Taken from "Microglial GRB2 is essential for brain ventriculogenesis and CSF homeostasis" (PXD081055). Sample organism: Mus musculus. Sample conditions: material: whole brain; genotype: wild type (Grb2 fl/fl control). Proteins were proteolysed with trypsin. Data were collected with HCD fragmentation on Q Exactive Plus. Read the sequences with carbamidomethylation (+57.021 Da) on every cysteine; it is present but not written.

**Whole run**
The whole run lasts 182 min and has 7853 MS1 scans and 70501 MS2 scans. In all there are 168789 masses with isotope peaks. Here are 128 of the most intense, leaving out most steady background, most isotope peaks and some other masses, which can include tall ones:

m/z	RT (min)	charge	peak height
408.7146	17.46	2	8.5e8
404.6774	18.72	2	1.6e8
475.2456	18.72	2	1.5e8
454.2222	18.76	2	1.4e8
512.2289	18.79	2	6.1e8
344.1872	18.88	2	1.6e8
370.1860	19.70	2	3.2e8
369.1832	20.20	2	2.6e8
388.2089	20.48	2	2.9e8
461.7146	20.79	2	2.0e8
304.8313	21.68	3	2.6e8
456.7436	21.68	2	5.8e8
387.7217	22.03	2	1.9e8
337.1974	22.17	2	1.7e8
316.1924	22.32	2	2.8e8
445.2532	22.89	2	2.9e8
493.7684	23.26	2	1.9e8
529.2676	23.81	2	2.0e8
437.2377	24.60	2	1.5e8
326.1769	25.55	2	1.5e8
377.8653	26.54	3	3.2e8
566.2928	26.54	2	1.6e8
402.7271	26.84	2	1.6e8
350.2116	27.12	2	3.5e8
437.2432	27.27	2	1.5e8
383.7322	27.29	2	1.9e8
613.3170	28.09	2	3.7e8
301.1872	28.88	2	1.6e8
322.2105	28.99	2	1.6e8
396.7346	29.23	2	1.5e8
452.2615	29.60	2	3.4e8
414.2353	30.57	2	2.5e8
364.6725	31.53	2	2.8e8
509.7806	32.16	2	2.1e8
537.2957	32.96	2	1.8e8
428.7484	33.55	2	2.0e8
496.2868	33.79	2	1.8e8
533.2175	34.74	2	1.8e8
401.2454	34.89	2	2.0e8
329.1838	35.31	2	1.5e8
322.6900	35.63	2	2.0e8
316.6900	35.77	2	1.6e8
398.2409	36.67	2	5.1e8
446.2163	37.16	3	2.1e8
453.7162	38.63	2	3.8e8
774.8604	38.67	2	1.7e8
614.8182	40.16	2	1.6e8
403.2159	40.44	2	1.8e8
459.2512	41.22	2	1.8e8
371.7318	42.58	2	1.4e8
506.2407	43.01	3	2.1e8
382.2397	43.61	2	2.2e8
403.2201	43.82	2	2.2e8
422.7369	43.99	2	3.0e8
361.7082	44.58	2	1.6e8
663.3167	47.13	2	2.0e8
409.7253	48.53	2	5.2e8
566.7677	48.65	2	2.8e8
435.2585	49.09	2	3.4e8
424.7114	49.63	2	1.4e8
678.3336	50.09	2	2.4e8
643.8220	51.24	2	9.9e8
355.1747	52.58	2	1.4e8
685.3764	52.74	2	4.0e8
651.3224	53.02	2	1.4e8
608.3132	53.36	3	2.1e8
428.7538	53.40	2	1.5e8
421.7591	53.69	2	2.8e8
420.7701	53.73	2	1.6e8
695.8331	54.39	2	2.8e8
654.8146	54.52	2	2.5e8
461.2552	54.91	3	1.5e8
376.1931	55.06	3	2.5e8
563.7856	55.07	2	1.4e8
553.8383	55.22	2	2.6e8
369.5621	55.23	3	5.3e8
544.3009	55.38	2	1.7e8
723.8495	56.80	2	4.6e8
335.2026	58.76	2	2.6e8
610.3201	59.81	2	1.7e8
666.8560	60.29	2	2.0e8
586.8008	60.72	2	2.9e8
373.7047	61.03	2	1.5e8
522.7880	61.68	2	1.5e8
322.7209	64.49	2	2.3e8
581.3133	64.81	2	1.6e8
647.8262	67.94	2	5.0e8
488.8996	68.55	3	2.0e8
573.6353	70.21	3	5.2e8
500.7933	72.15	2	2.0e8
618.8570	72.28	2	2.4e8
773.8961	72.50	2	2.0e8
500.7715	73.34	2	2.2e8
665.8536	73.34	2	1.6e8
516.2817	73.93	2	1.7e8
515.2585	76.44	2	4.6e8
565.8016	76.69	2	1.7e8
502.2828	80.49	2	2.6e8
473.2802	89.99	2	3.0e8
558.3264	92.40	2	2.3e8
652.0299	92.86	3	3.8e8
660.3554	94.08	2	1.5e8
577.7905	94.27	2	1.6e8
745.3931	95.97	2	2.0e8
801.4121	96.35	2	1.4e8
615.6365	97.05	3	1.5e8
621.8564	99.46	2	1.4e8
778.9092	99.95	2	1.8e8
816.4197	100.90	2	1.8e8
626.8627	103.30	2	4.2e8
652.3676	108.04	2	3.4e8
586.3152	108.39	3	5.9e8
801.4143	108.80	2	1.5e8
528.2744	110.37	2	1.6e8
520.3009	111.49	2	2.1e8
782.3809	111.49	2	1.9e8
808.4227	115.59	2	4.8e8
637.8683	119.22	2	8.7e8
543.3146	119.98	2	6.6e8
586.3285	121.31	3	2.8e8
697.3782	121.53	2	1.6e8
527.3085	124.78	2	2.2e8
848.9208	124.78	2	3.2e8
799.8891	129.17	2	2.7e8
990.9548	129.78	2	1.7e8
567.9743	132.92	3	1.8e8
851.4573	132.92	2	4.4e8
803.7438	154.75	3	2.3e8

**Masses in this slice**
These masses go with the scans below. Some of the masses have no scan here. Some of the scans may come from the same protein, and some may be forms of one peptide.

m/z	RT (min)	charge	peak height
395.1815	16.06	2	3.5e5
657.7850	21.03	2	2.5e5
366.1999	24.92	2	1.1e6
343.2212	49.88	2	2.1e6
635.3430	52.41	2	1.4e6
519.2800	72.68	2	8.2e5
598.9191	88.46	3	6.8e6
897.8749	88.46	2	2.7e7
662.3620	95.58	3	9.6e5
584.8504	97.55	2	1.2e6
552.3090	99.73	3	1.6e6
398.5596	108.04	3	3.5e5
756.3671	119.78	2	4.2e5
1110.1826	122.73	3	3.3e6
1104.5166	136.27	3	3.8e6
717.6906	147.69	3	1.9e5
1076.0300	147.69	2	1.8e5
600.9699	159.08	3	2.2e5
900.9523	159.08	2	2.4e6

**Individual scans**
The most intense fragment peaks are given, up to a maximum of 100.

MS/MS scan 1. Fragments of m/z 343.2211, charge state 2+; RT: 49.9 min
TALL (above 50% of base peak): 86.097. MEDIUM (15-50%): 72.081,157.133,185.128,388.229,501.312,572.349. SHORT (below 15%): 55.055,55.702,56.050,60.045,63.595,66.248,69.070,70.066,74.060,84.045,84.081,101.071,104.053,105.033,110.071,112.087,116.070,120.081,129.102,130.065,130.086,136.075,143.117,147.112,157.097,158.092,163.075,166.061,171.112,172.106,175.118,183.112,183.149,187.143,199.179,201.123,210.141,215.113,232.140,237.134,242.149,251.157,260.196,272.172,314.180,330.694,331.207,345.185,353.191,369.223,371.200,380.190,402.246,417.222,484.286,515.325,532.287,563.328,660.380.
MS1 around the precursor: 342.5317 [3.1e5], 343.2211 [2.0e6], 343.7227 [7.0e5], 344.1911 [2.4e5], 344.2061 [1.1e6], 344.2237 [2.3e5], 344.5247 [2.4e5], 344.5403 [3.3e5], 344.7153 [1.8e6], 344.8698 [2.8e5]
Top candidate: LALGVGR, high, 99%
From: NIF3-like protein 1 (Nif3l1, Q9EQ80) (or a close relative)
Fragment matches:
m/z 72.081: imm V
m/z 86.097: imm L/I
m/z 112.087: imm R-17
m/z 129.102: int(GV-28)
m/z 143.117: int(LG-28)
m/z 157.097: int(GV)
m/z 157.133: a2
m/z 158.092: y1-17
m/z 171.112: int(LG)
m/z 175.118: y1
m/z 185.128: b2
m/z 215.113: y2-17
m/z 232.140: y2
m/z 242.149: int(ALG)
m/z 251.157: y5^2+
m/z 314.180: y3-17
m/z 331.207: y3
m/z 371.200: y4-17
m/z 388.229: y4
m/z 484.286: y5-17
m/z 501.312: y5
m/z 572.349: y6

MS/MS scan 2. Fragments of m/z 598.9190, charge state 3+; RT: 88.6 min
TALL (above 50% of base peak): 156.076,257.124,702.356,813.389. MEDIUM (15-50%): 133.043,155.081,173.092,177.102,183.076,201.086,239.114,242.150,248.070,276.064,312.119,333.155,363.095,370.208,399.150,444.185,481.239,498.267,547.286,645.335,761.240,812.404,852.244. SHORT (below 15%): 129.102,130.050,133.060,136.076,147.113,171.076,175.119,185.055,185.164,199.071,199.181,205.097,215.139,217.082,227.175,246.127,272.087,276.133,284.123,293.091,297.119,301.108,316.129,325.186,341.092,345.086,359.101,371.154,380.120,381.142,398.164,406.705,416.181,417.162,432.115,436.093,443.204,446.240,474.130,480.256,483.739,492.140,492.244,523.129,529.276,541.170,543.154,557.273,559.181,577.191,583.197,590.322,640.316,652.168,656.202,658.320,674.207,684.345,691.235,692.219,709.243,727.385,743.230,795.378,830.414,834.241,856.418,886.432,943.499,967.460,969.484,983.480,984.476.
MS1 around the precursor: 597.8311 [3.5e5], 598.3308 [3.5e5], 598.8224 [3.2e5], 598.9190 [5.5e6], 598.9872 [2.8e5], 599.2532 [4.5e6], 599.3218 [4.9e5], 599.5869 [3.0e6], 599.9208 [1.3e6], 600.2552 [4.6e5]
Top candidate: EAESCDCLQGFQLTH, high, 99%
From: Tubulin beta-4B chain (Tubb4b, P68372) (or a close relative)
Fragment matches:
m/z 133.043: imm C(cam)
m/z 156.076: y1
m/z 173.092: a2
m/z 177.102: int(GF-28)
m/z 183.076: b2-18
m/z 199.071: int(ES-18)
m/z 201.086: b2
m/z 205.097: int(GF)
m/z 215.139: int(LT)
m/z 217.082: int(ES)
m/z 239.114: y2-18
m/z 242.150: int(LQ)
m/z 248.070: int(SC)
m/z 257.124: y2
m/z 276.064: int(CD)
m/z 276.133: int(FQ)
m/z 312.119: b3-18
m/z 333.155: int(QGF)
m/z 345.086: int(SCD-18)
m/z 363.095: int(SCD)
m/z 370.208: y3
m/z 399.150: b4-18
m/z 406.705: y7-18^2+
m/z 417.162: b4
m/z 436.093: int(CDC)
m/z 446.240: int(LQGF)
m/z 480.256: y4-18
m/z 481.239: y4-17
m/z 492.140: int(ESCD)
m/z 498.267: y4
m/z 523.129: int(SCDC)
m/z 559.181: b5-18
m/z 577.191: b5
m/z 645.335: y5
m/z 674.207: b6-18
m/z 684.345: y6-18
m/z 692.219: b6
m/z 702.356: y6
m/z 812.404: y7-18
m/z 813.389: y7-17
m/z 830.414: y7
m/z 834.241: b7-18
m/z 852.244: b7
m/z 943.499: y8

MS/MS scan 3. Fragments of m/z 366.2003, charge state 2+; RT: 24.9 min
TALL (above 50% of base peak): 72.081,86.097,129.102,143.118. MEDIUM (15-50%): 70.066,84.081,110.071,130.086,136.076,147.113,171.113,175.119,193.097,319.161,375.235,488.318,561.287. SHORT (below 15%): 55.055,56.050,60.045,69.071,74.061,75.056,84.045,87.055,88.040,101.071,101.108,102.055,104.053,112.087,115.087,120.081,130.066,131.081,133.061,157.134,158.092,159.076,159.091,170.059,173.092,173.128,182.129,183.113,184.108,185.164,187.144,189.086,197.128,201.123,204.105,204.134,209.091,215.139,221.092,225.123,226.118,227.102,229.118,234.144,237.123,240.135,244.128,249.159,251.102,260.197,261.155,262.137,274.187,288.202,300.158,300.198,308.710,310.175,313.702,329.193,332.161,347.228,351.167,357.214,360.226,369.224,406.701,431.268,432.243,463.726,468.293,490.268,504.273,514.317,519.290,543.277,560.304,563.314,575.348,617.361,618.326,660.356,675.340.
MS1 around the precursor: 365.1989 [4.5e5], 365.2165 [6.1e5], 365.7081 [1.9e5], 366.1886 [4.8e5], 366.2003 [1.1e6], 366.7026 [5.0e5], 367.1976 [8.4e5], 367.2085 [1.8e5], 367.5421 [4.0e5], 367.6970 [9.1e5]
Top candidate: AVELGDK, high, 99%
From: Ubiquitin carboxyl-terminal hydrolase 7 (Usp7, Q6A4J8)
Fragment matches:
m/z 72.081: imm V
m/z 84.045: imm E-18
m/z 84.081: imm K-17
m/z 86.097: imm L/I
m/z 88.040: imm D
m/z 101.108: imm K
m/z 102.055: imm E
m/z 129.102: y1-18
m/z 130.086: y1-17
m/z 143.118: a2
m/z 147.113: y1
m/z 171.113: b2
m/z 201.123: int(VE-28)
m/z 229.118: int(VE)
m/z 244.128: y2-18
m/z 262.137: y2
m/z 300.158: b3
m/z 319.161: y3
m/z 432.243: y4
m/z 543.277: y5-18
m/z 561.287: y5
m/z 660.356: y6

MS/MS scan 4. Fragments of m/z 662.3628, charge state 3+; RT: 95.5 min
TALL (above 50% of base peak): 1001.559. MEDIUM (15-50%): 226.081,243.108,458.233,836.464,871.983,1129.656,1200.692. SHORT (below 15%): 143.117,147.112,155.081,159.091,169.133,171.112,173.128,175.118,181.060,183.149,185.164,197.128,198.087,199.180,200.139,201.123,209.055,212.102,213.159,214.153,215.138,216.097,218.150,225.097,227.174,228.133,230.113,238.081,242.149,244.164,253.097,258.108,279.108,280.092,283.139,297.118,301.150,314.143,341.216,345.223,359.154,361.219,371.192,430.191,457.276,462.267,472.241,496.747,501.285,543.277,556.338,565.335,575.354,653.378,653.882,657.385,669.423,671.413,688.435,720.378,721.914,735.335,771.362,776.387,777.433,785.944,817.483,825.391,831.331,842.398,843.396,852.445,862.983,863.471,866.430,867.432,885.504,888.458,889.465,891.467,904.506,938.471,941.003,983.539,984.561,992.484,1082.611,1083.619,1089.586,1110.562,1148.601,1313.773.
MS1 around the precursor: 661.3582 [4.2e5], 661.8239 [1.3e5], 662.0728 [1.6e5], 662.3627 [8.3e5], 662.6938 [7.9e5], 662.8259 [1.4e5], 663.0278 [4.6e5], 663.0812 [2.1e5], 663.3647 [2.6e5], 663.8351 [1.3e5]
Top candidate: NQATQEIAKPSELLTSVR, high, 99%
From: Nck-associated protein 1 (Nckap1, P28660)
Fragment matches:
m/z 175.118: y1
m/z 197.128: int(LT-18)
m/z 199.180: int(LL-28)
m/z 200.139: int(AK)
m/z 212.102: int(TQ-18)
m/z 215.138: int(LT)
m/z 225.097: b2-18
m/z 226.081: b2-17
m/z 227.174: int(LL)
m/z 230.113: int(TQ)
m/z 243.108: b2
m/z 258.108: int(QE)
m/z 283.139: int(QAT-18)
m/z 297.118: b3-17
m/z 301.150: int(QAT)
m/z 314.143: b3
m/z 359.154: int(TQE)
m/z 361.219: y3
m/z 371.192: int(QEI)
m/z 430.191: int(ATQE)
m/z 462.267: y4
m/z 472.241: int(TQEI)
m/z 501.285: y9^2+
m/z 565.335: y10^2+
m/z 575.354: y5
m/z 657.385: y12^2+
m/z 671.413: y6-17
m/z 688.435: y6
m/z 721.914: y13^2+
m/z 777.433: y14-17^2+
m/z 785.944: y14^2+
m/z 817.483: y7
m/z 836.464: y15^2+
m/z 862.983: y16-18^2+
m/z 863.471: y16-17^2+
m/z 871.983: y16^2+
m/z 904.506: y8
m/z 983.539: y9-18
m/z 1001.559: y9
m/z 1129.656: y10
m/z 1200.692: y11
m/z 1313.773: y12

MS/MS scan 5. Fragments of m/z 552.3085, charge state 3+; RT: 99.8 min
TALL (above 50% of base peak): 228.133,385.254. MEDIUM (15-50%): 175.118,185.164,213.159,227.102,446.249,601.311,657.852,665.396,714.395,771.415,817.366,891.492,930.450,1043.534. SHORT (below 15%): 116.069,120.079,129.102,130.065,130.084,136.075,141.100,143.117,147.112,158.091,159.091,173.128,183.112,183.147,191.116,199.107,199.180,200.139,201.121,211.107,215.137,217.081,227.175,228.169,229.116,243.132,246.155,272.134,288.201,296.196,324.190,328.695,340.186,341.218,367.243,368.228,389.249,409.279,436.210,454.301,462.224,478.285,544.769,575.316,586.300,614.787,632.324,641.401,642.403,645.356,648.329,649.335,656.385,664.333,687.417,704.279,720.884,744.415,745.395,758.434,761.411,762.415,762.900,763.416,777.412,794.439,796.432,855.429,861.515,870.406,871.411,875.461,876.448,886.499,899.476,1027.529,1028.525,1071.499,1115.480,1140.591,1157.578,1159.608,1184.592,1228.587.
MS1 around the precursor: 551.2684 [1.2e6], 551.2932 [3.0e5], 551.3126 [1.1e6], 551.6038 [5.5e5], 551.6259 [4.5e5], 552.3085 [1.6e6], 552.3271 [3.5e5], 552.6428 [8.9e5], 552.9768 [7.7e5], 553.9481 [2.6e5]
Top candidate: INIILSETDRDPLR, high, 99%
From: NIF3-like protein 1 (Nif3l1, Q9EQ80)
Fragment matches:
m/z 158.091: y1-17
m/z 173.128: int(LS-28)
m/z 175.118: y1
m/z 183.112: int(LS-18)
m/z 199.180: int(II-28)
m/z 200.139: a2
m/z 201.121: int(LS)
m/z 211.107: b2-17
m/z 217.081: int(SE)
m/z 227.175: int(II)
m/z 228.133: b2
m/z 272.134: int(DR)
m/z 288.201: y2
m/z 324.190: b3-17
m/z 328.695: y5^2+
m/z 341.218: b3
m/z 367.243: y3-18
m/z 368.228: y3-17
m/z 385.254: y3
m/z 454.301: b4
m/z 544.769: y9^2+
m/z 601.311: y10^2+
m/z 649.335: y11-17^2+
m/z 656.385: y5
m/z 657.852: y11^2+
m/z 714.395: y12^2+
m/z 762.415: y13-18^2+
m/z 762.900: y13-17^2+
m/z 771.415: y6
m/z 855.429: y7-17
m/z 1071.499: y9-17
m/z 1184.592: y10-17

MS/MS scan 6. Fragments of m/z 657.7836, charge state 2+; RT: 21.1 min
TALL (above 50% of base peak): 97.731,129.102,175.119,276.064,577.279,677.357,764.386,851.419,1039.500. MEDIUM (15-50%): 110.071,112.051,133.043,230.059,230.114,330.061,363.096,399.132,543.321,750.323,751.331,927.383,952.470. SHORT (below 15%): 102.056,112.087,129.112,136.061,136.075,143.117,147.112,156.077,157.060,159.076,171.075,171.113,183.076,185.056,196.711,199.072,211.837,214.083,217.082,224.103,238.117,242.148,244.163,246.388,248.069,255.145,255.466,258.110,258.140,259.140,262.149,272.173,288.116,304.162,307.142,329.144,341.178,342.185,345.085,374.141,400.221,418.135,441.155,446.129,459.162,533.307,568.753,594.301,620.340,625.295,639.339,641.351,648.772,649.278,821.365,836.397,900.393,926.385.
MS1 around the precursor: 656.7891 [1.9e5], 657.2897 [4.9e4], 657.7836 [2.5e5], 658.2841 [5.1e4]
Top candidate: CDSTSSGSSALSR, high, 99%
From: Tumor necrosis factor receptor superfamily member 21 (Tnfrsf21, Q9EPU5)
Fragment matches:
m/z 112.087: imm R-17
m/z 129.112: imm R
m/z 133.043: a1
m/z 159.076: int(SA)
m/z 175.119: y1
m/z 248.069: a2
m/z 262.149: y2
m/z 276.064: b2
m/z 345.085: b3-18
m/z 363.096: b3
m/z 446.129: b4-18
m/z 533.307: y5
m/z 620.340: y6
m/z 648.772: precursor-18^2+
m/z 677.357: y7
m/z 764.386: y8
m/z 851.419: y9
m/z 952.470: y10
m/z 1039.500: y11

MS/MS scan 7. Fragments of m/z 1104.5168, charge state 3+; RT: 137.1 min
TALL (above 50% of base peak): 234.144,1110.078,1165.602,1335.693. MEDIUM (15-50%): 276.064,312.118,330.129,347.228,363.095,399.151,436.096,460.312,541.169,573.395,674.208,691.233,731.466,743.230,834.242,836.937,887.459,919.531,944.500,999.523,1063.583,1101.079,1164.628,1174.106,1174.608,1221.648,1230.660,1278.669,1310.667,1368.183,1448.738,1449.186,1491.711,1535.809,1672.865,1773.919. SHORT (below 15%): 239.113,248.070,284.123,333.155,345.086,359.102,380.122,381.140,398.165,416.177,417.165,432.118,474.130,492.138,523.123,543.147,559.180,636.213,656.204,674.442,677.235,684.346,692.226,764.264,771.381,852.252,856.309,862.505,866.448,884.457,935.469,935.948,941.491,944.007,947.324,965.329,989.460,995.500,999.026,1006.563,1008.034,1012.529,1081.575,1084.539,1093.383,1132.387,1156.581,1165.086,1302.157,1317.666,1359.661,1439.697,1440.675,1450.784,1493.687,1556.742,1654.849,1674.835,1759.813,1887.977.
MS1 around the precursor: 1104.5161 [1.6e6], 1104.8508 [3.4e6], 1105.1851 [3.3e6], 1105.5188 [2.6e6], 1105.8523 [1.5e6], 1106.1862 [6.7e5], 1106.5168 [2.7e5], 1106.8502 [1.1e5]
Compared with scan 2, the neutral mass is about 1516.79 Da heavier. The peaks in common include scan 2's b4, b6 and b7. Moved by the same mass: scan 2's y1 to 1672.865 (y18 here), y2 to 1773.919 (y19 here).
Top candidate: EAESCDCLQGFQLTHSLGGGTGSGMGTLLISK, high, 99%
From: Tubulin beta-4B chain (Tubb4b, P68372) (or a close relative)
Fragment matches:
m/z 234.144: y2
m/z 239.113: int(TH)
m/z 248.070: int(SC)
m/z 276.064: int(CD)
m/z 312.118: b3-18
m/z 330.129: b3
m/z 333.155: int(QGF)
m/z 345.086: int(SCD-18)
m/z 347.228: y3
m/z 363.095: int(SCD)
m/z 399.151: b4-18
m/z 417.165: b4
m/z 436.096: int(CDC)
m/z 460.312: y4
m/z 492.138: int(ESCD)
m/z 523.123: int(SCDC)
m/z 559.180: b5-18
m/z 573.395: y5
m/z 674.208: b6-18
m/z 674.442: y6
m/z 692.226: b6
m/z 731.466: y7
m/z 834.242: b7-18
m/z 836.937: y18^2+
m/z 852.252: b7
m/z 862.505: y8
m/z 887.459: y19^2+
m/z 919.531: y9
m/z 944.007: y20^2+
m/z 947.324: b8-18
m/z 965.329: b8
m/z 999.026: y21-18^2+
m/z 999.523: y21-17^2+
m/z 1006.563: y10
m/z 1008.034: y21^2+
m/z 1063.583: y11
m/z 1081.575: y22^2+
m/z 1093.383: b9
m/z 1101.079: y23-18^2+
m/z 1110.078: y23^2+
m/z 1164.628: y12
m/z 1165.602: y24-17^2+
m/z 1174.106: y24^2+
m/z 1174.608: y24^2+ iso1
m/z 1221.648: y13
m/z 1230.660: y25^2+
m/z 1278.669: y14
m/z 1302.157: y26-17^2+
m/z 1310.667: y26^2+
m/z 1317.666: y15-18
m/z 1335.693: y15
m/z 1359.661: y27-17^2+
m/z 1368.183: y27^2+
m/z 1439.697: y28-17^2+
m/z 1491.711: y29^2+
m/z 1535.809: y17
m/z 1654.849: y18-18
m/z 1672.865: y18
m/z 1773.919: y19

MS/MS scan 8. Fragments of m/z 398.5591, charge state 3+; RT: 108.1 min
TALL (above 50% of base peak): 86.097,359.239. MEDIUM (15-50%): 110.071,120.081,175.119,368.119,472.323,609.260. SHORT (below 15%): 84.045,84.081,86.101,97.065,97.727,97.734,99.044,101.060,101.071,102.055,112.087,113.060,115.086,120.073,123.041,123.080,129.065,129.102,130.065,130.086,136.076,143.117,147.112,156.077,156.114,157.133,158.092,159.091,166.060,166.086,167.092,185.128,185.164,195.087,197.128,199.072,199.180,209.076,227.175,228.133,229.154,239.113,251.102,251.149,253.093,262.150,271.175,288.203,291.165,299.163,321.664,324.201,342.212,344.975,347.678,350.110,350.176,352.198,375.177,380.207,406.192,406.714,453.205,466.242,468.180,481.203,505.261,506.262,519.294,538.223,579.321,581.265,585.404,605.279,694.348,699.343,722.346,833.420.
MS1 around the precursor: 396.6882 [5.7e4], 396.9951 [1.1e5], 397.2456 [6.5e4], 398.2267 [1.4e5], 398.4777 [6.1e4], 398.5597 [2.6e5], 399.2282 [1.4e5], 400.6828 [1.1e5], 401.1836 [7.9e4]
Top candidate: DDHIGALLALR, high, 99%
From: Exocyst complex component 3 (Exoc3, Q6KAR6)
Fragment matches:
m/z 86.097: imm L/I
m/z 101.071: int(GA-28)
m/z 110.071: imm H
m/z 112.087: imm R-17
m/z 129.065: int(GA)
m/z 157.133: int(AL-28)
m/z 158.092: y1-17
m/z 175.119: y1
m/z 185.128: int(AL)
m/z 199.180: int(LL-28)
m/z 227.175: int(LL)
m/z 251.149: int(HI)
m/z 253.093: int(DH)
m/z 271.175: y2-17
m/z 288.203: y2
m/z 342.212: y3-17
m/z 350.110: b3-18
m/z 359.239: y3
m/z 368.119: b3
m/z 453.205: a4
m/z 472.323: y4
m/z 481.203: b4
m/z 538.223: b5
m/z 581.265: a6
m/z 585.404: y5
m/z 609.260: b6
m/z 694.348: a7
m/z 722.346: b7

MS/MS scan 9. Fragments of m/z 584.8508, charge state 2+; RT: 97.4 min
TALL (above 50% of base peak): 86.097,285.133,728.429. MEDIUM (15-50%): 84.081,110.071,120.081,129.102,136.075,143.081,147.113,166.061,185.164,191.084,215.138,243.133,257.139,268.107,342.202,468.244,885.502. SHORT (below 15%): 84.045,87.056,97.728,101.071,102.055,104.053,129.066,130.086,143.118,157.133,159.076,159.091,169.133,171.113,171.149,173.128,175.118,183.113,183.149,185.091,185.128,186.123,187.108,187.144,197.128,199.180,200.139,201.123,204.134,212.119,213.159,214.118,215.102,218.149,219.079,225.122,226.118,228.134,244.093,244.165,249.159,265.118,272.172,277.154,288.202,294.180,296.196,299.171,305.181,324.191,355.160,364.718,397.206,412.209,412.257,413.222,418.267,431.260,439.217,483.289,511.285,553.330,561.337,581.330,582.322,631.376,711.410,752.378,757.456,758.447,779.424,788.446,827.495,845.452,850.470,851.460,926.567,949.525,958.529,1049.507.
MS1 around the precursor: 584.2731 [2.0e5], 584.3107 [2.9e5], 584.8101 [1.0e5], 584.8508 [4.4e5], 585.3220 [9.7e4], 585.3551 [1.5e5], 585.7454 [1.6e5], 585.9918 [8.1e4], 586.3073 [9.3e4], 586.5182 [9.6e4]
Top candidate: EIVVPSLNVAK, high, 99%
From: Exocyst complex component 3 (Exoc3, Q6KAR6)
Fragment matches:
m/z 84.045: imm E-18
m/z 84.081: imm K-17
m/z 86.097: imm L/I
m/z 87.056: imm N
m/z 102.055: a1
m/z 129.102: y1-18
m/z 130.086: y1-17
m/z 147.113: y1
m/z 200.139: y2-18
m/z 201.123: y2-17
m/z 215.138: a2
m/z 218.149: y2
m/z 225.122: b2-18
m/z 243.133: b2
m/z 296.196: int(VVP)
m/z 324.191: b3-18
m/z 342.202: b3
m/z 364.718: y7^2+
m/z 431.260: y4
m/z 511.285: int(PSLNV)
m/z 582.322: int(PSLNVA)
m/z 631.376: y6
m/z 728.429: y7
m/z 827.495: y8
m/z 926.567: y9

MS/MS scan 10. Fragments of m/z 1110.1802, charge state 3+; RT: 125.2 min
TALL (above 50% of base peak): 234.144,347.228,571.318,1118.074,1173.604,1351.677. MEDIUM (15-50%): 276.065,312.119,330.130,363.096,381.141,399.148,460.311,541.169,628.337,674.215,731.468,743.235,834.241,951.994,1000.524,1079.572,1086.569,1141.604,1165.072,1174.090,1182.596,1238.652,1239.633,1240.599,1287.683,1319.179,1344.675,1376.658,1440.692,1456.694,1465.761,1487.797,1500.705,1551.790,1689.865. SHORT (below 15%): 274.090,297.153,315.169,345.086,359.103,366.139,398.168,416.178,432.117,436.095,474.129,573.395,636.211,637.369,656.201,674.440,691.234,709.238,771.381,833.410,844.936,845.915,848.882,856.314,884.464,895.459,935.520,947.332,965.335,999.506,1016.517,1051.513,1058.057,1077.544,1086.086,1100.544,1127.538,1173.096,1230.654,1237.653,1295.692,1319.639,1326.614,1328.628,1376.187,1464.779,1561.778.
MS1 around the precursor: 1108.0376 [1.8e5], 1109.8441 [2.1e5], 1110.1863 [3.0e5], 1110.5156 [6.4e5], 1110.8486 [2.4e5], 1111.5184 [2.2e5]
Top candidate: EAESCDCLQGFQLTHSLGGGTGSGM[Oxidation]GTLLISK isolated at M+1, low, 50% or EAESCDCLQ[Deamidated]GFQLTHSLGGGTGSGM[Oxidation]GTLLISK, very low, 30% or EAESCDCLQGFQ[Deamidated]LTHSLGGGTGSGM[Oxidation]GTLLISK, very low, 5%
From: Tubulin beta-4B chain (Tubb4b, P68372) (or a close relative)
Fragment matches under the best match:
m/z 234.144: y2
m/z 276.065: int(CD)
m/z 312.119: b3-18
m/z 315.169: int(SLGG)
m/z 330.130: b3
m/z 345.086: int(SCD-18)
m/z 347.228: y3
m/z 363.096: int(SCD)
m/z 399.148: b4-18
m/z 436.095: int(CDC)
m/z 460.311: y4
m/z 573.395: y5
m/z 674.215: b6-18
m/z 674.440: y6
m/z 731.468: y7
m/z 834.241: b7-18
m/z 844.936: y18^2+
m/z 895.459: y19^2+
m/z 935.520: y9
m/z 947.332: b8-18
m/z 951.994: y20^2+
m/z 965.335: b8
m/z 1079.572: y11
m/z 1118.074: y23^2+
m/z 1173.096: y24-18^2+
m/z 1173.604: y24-17^2+
m/z 1237.653: y13
m/z 1238.652: y25^2+
m/z 1287.683: y15-64
m/z 1351.677: y15
m/z 1376.187: y27^2+
m/z 1464.779: y16
m/z 1487.797: y17-64
m/z 1551.790: y17

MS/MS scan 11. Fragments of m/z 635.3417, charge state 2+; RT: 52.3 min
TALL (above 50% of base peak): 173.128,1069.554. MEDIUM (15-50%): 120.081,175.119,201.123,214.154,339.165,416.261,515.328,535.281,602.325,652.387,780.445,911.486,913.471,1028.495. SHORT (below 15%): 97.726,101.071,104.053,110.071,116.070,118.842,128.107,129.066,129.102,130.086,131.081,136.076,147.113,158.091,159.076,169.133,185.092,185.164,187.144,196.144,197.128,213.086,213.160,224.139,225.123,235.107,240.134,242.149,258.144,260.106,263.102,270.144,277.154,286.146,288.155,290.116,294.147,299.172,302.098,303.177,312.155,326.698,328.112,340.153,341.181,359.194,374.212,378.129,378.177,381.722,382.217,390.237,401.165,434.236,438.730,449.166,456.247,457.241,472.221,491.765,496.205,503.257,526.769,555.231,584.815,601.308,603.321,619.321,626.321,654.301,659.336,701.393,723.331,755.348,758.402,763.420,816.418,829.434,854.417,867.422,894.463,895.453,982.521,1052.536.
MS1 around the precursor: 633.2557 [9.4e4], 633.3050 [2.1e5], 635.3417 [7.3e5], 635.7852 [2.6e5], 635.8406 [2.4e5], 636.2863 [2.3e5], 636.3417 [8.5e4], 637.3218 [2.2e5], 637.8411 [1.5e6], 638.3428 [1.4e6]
Top candidate: TVSAMQHVLQR, high, 99%
From: Pyridoxal kinase (Pdxk, Q8K183)
Fragment matches:
m/z 101.071: imm Q
m/z 104.053: imm M
m/z 110.071: imm H
m/z 131.081: int(SA-28)
m/z 158.091: y1-17
m/z 159.076: int(SA)
m/z 173.128: a2
m/z 175.119: y1
m/z 185.164: int(VL-28)
m/z 201.123: b2
m/z 213.160: int(VL)
m/z 214.154: int(LQ-28)
m/z 240.134: int(VSA-18)
m/z 242.149: int(LQ)
m/z 258.144: int(VSA)
m/z 260.106: int(MQ)
m/z 270.144: b3-18
m/z 288.155: b3
m/z 290.116: int(SAM)
m/z 303.177: y2
m/z 326.698: y5^2+
m/z 341.181: b4-18
m/z 359.194: b4
m/z 378.177: b7^2+
m/z 382.217: y6-17^2+
m/z 416.261: y3
m/z 456.247: y7^2+
m/z 472.221: b5-18
m/z 491.765: y8^2+
m/z 515.328: y4
m/z 526.769: y9-17^2+
m/z 535.281: y9^2+
m/z 584.815: y10^2+
m/z 652.387: y5
m/z 755.348: b7
m/z 763.420: y6-17
m/z 780.445: y6
m/z 854.417: b8
m/z 894.463: y7-17
m/z 911.486: y7
m/z 982.521: y8
m/z 1052.536: y9-17
m/z 1069.554: y9
Probably co-isolated: FDDAVVQSDM[Oxidation]K, 2+, precursor 635.78. Ions: y1 147.113, b2 263.102, y2 294.147, b3 378.129, b4 449.166, y4 496.205, y6 723.331

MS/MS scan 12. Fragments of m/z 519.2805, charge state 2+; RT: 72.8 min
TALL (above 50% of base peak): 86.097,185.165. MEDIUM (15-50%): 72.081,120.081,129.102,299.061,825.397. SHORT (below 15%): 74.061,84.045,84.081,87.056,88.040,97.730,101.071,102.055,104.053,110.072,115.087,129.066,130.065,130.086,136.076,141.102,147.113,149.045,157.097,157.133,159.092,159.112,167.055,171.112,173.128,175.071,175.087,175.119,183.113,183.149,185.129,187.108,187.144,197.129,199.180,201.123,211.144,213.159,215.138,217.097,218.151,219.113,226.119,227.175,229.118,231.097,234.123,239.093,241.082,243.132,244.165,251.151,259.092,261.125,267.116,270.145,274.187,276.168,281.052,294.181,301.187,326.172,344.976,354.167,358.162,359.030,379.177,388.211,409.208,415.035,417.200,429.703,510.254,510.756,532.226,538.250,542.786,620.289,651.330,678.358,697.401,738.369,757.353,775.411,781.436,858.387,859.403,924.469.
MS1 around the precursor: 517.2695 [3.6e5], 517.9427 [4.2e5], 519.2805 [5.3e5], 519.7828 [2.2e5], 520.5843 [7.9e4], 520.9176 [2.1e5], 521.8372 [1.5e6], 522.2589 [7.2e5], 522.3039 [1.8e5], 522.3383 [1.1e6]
Top candidate: LVSSIEDFK, high, 99%
From: Nck-associated protein 1 (Nckap1, P28660)
Fragment matches:
m/z 72.081: imm V
m/z 84.045: imm E-18
m/z 84.081: imm K-17
m/z 86.097: imm L/I
m/z 88.040: imm D
m/z 102.055: imm E
m/z 120.081: imm F
m/z 129.102: y1-18
m/z 130.086: y1-17
m/z 147.113: y1
m/z 159.112: int(VS-28)
m/z 173.128: int(SI-28)
m/z 175.071: int(SS)
m/z 183.113: int(SI-18)
m/z 185.165: a2
m/z 187.108: int(VS)
m/z 201.123: int(SI)
m/z 213.159: b2
m/z 215.138: int(IE-28)
m/z 243.132: int(IE)
m/z 276.168: y2-18
m/z 294.181: y2
m/z 326.172: y5^2+
m/z 358.162: int(IED)
m/z 409.208: y3
m/z 417.200: int(SSIE)
m/z 538.250: y4
m/z 651.330: y5
m/z 738.369: y6
m/z 825.397: y7
m/z 924.469: y8

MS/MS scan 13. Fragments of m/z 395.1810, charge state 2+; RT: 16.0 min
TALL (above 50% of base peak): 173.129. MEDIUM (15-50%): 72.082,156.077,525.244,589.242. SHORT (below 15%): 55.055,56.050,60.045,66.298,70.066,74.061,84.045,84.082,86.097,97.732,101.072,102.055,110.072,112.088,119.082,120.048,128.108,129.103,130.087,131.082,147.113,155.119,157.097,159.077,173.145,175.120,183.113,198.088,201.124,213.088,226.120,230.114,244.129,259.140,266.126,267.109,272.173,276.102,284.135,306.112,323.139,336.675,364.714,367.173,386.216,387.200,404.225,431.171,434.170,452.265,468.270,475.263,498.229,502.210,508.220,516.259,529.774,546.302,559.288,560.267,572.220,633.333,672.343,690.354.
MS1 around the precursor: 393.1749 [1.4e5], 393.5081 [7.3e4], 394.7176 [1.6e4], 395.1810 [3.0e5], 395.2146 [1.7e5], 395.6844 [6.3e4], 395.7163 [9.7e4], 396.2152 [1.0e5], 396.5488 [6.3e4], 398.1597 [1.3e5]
Compared with scan 11, the neutral mass is about 480.32 Da lighter. Recurring here: scan 11's b2. Moved by the same mass: scan 11's y7 to 431.171 (y3 here), y8 to 502.210 (y4 here), y9 to 589.242 (y5 here).
Top candidate: TVSAM[Oxidation]QH, high, 99%
From: Pyridoxal kinase (Pdxk, Q8K183)
Fragment matches:
m/z 60.045: imm S
m/z 72.082: imm V
m/z 74.061: a1
m/z 84.045: imm Q-17
m/z 101.072: imm Q
m/z 110.072: imm H
m/z 131.082: int(SA-28)
m/z 156.077: y1
m/z 159.077: int(SA)
m/z 173.129: a2
m/z 183.113: b2-18
m/z 201.124: b2
m/z 266.126: y2-18
m/z 267.109: y2-17
m/z 276.102: int(M[Oxidation]Q)
m/z 284.135: y2
m/z 306.112: int(SAM[Oxidation])
m/z 367.173: y3-64
m/z 431.171: y3
m/z 434.170: int(SAM[Oxidation]Q)
m/z 502.210: y4
m/z 525.244: y5-64
m/z 572.220: y5-17
m/z 589.242: y5

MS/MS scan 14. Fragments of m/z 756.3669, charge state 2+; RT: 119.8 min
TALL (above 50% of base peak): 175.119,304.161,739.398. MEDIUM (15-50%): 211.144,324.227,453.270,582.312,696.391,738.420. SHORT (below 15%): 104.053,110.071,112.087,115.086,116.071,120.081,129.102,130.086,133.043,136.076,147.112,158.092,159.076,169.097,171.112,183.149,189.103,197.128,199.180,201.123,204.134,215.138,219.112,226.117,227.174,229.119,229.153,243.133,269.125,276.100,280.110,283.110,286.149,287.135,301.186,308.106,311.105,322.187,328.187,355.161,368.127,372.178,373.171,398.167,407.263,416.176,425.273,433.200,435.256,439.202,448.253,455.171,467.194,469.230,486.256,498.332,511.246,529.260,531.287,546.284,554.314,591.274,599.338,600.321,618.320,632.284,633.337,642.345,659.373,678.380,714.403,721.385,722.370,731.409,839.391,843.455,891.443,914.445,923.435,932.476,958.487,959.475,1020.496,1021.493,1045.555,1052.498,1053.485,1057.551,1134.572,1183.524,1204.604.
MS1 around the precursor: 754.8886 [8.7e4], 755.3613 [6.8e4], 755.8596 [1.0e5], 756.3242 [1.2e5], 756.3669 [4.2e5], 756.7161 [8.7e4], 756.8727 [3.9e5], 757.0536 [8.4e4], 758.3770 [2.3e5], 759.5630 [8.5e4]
Top candidate: CFFVDESEPLLR, fairly high, 95%
From: Tumor necrosis factor receptor superfamily member 21 (Tnfrsf21, Q9EPU5)
Fragment matches:
m/z 112.087: imm R-17
m/z 120.081: imm F
m/z 133.043: a1
m/z 158.092: y1-17
m/z 175.119: y1
m/z 280.110: a2
m/z 308.106: b2
m/z 324.227: int(PLL)
m/z 453.270: int(EPLL)
m/z 455.171: b3
m/z 498.332: y4
m/z 696.391: y6-18
m/z 714.403: y6
m/z 843.455: y7
m/z 958.487: y8
m/z 1057.551: y9
m/z 1204.604: y10

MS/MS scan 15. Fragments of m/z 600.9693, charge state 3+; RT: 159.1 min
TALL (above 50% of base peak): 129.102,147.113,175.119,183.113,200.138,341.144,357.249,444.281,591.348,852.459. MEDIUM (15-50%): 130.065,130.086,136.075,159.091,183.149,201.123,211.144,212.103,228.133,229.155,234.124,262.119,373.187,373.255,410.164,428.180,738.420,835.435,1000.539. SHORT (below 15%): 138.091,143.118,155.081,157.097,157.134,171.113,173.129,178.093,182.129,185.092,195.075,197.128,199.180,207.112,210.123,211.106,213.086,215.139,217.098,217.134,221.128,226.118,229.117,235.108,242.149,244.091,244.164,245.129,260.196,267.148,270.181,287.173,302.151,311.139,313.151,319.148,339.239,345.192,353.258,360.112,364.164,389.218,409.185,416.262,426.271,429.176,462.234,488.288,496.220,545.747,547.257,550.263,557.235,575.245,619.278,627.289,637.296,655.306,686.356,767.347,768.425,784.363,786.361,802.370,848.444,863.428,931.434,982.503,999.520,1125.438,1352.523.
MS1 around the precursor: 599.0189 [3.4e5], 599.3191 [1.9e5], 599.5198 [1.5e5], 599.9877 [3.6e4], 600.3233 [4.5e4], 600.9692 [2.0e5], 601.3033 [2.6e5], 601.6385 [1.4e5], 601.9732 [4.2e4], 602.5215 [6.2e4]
Top candidate: QVPNESFFNFFSPLK, high, 99%
From: Nucleosome assembly protein 1-like 4 (Nap1l4, Q78ZA7)
Fragment matches:
m/z 129.102: y1-18
m/z 130.086: y1-17
m/z 147.113: y1
m/z 200.138: a2
m/z 210.123: b2-18
m/z 211.106: b2-17
m/z 228.133: b2
m/z 260.196: y2
m/z 287.173: y5-18^2+
m/z 339.239: y3-18
m/z 341.144: int(PNE)
m/z 357.249: y3
m/z 409.185: int(FFN)
m/z 426.271: y4-18
m/z 428.180: int(PNES)
m/z 444.281: y4
m/z 496.220: int(SFFN)
m/z 550.263: b5-18
m/z 575.245: int(PNESF)
m/z 591.348: y5
m/z 637.296: b6-18
m/z 655.306: b6
m/z 738.420: y6
m/z 784.363: b7-18
m/z 802.370: b7
m/z 835.435: y7-17
m/z 852.459: y7
m/z 931.434: b8-18
m/z 982.503: y8-17
m/z 999.520: y8

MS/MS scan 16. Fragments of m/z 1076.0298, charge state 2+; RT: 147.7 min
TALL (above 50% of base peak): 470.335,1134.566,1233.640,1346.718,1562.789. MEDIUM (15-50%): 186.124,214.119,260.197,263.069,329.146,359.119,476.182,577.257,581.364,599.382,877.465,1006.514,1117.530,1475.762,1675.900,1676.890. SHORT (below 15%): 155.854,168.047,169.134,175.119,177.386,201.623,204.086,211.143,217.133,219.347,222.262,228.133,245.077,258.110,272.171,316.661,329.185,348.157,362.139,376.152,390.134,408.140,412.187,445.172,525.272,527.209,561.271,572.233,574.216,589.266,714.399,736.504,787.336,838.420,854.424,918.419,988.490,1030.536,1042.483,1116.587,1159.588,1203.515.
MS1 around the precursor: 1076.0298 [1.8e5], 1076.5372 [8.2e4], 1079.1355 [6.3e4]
Top candidate: NVDM[Oxidation]LSELVQEYDEPILK, high, 99%
From: Nucleosome assembly protein 1-like 4 (Nap1l4, Q78ZA7)
Fragment matches:
m/z 186.124: a2
m/z 211.143: int(PI)
m/z 214.119: b2
m/z 228.133: int(VQ)
m/z 245.077: int(DE)
m/z 258.110: int(QE)
m/z 260.197: y2
m/z 263.069: int(DM[Oxidation])
m/z 329.146: b3
m/z 348.157: int(M[Oxidation]LS)
m/z 362.139: int(VDM[Oxidation])
m/z 376.152: int(DM[Oxidation]L)
m/z 408.140: int(EYD)
m/z 412.187: b4-64
m/z 470.335: y4
m/z 476.182: b4
m/z 561.271: a5
m/z 572.233: b5-17
m/z 581.364: y5-18
m/z 589.266: b5
m/z 599.382: y5
m/z 714.399: y6
m/z 787.336: b7-18
m/z 854.424: b8-64
m/z 877.465: y7
m/z 918.419: b8
m/z 988.490: y8-18
m/z 1006.514: y8
m/z 1117.530: y9-17
m/z 1134.566: y9
m/z 1233.640: y10
m/z 1346.718: y11
m/z 1475.762: y12
m/z 1562.789: y13
m/z 1675.900: y14
m/z 1676.890: y14 iso1

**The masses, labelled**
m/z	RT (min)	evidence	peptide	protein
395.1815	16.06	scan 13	TVSAM[Oxidation]QH	Pdxk
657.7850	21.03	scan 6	CDSTSSGSSALSR	Tnfrsf21
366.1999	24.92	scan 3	AVELGDK	Usp7
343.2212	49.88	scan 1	LALGVGR	Nif3l1 (or a close relative)
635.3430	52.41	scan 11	TVSAMQHVLQR	Pdxk
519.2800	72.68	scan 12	LVSSIEDFK	Nckap1
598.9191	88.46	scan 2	EAESCDCLQGFQLTH	Tubb4b (or a close relative)
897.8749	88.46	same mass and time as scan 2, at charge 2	EAESCDCLQGFQLTH	Tubb4b (or a close relative)
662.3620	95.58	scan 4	NQATQEIAKPSELLTSVR	Nckap1
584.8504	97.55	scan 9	EIVVPSLNVAK	Exoc3
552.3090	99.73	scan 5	INIILSETDRDPLR	Nif3l1
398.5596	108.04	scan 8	DDHIGALLALR	Exoc3
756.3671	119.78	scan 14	CFFVDESEPLLR	Tnfrsf21
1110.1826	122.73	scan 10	EAESCDCLQGFQLTHSLGGGTGSGM[Oxidation]GTLLISK isolated at M+1 (modification uncertain)	Tubb4b (or a close relative)
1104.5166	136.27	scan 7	EAESCDCLQGFQLTHSLGGGTGSGMGTLLISK	Tubb4b (or a close relative)
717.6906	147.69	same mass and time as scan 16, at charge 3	NVDM[Oxidation]LSELVQEYDEPILK	Nap1l4
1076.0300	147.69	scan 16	NVDM[Oxidation]LSELVQEYDEPILK	Nap1l4
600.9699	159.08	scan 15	QVPNESFFNFFSPLK	Nap1l4
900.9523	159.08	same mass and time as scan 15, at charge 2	QVPNESFFNFFSPLK	Nap1l4

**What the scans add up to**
- Scans 1 and 5: 2 peptides of NIF3-like protein 1 (Nif3l1, Q9EQ80). These scans cover residues 279-285 and 361-374 of its 376 residues. 1 of the peptides could also come from a close relative.
- Scans 2, 7 and 10: 2 peptides of Tubulin beta-4B chain (Tubb4b, P68372). These scans cover residues 123-154 of its 445 residues. Each could also come from a close relative.
- Scans 4 and 12: 2 peptides of Nck-associated protein 1 (Nckap1, P28660). These scans cover residues 727-744 and 935-943 of its 1128 residues.
- Scans 6 and 14: 2 peptides of Tumor necrosis factor receptor superfamily member 21 (Tnfrsf21, Q9EPU5). These scans cover residues 548-572 of its 655 residues.
- Scans 8 and 9: 2 peptides of Exocyst complex component 3 (Exoc3, Q6KAR6). These scans cover residues 700-710 and 742-752 of its 755 residues.
- Scans 11 and 13: 2 peptides of Pyridoxal kinase (Pdxk, Q8K183). These scans cover residues 259-269 of its 312 residues.
- Scans 15 and 16: 2 peptides of Nucleosome assembly protein 1-like 4 (Nap1l4, Q78ZA7). These scans cover residues 169-186 and 283-297 of its 375 residues.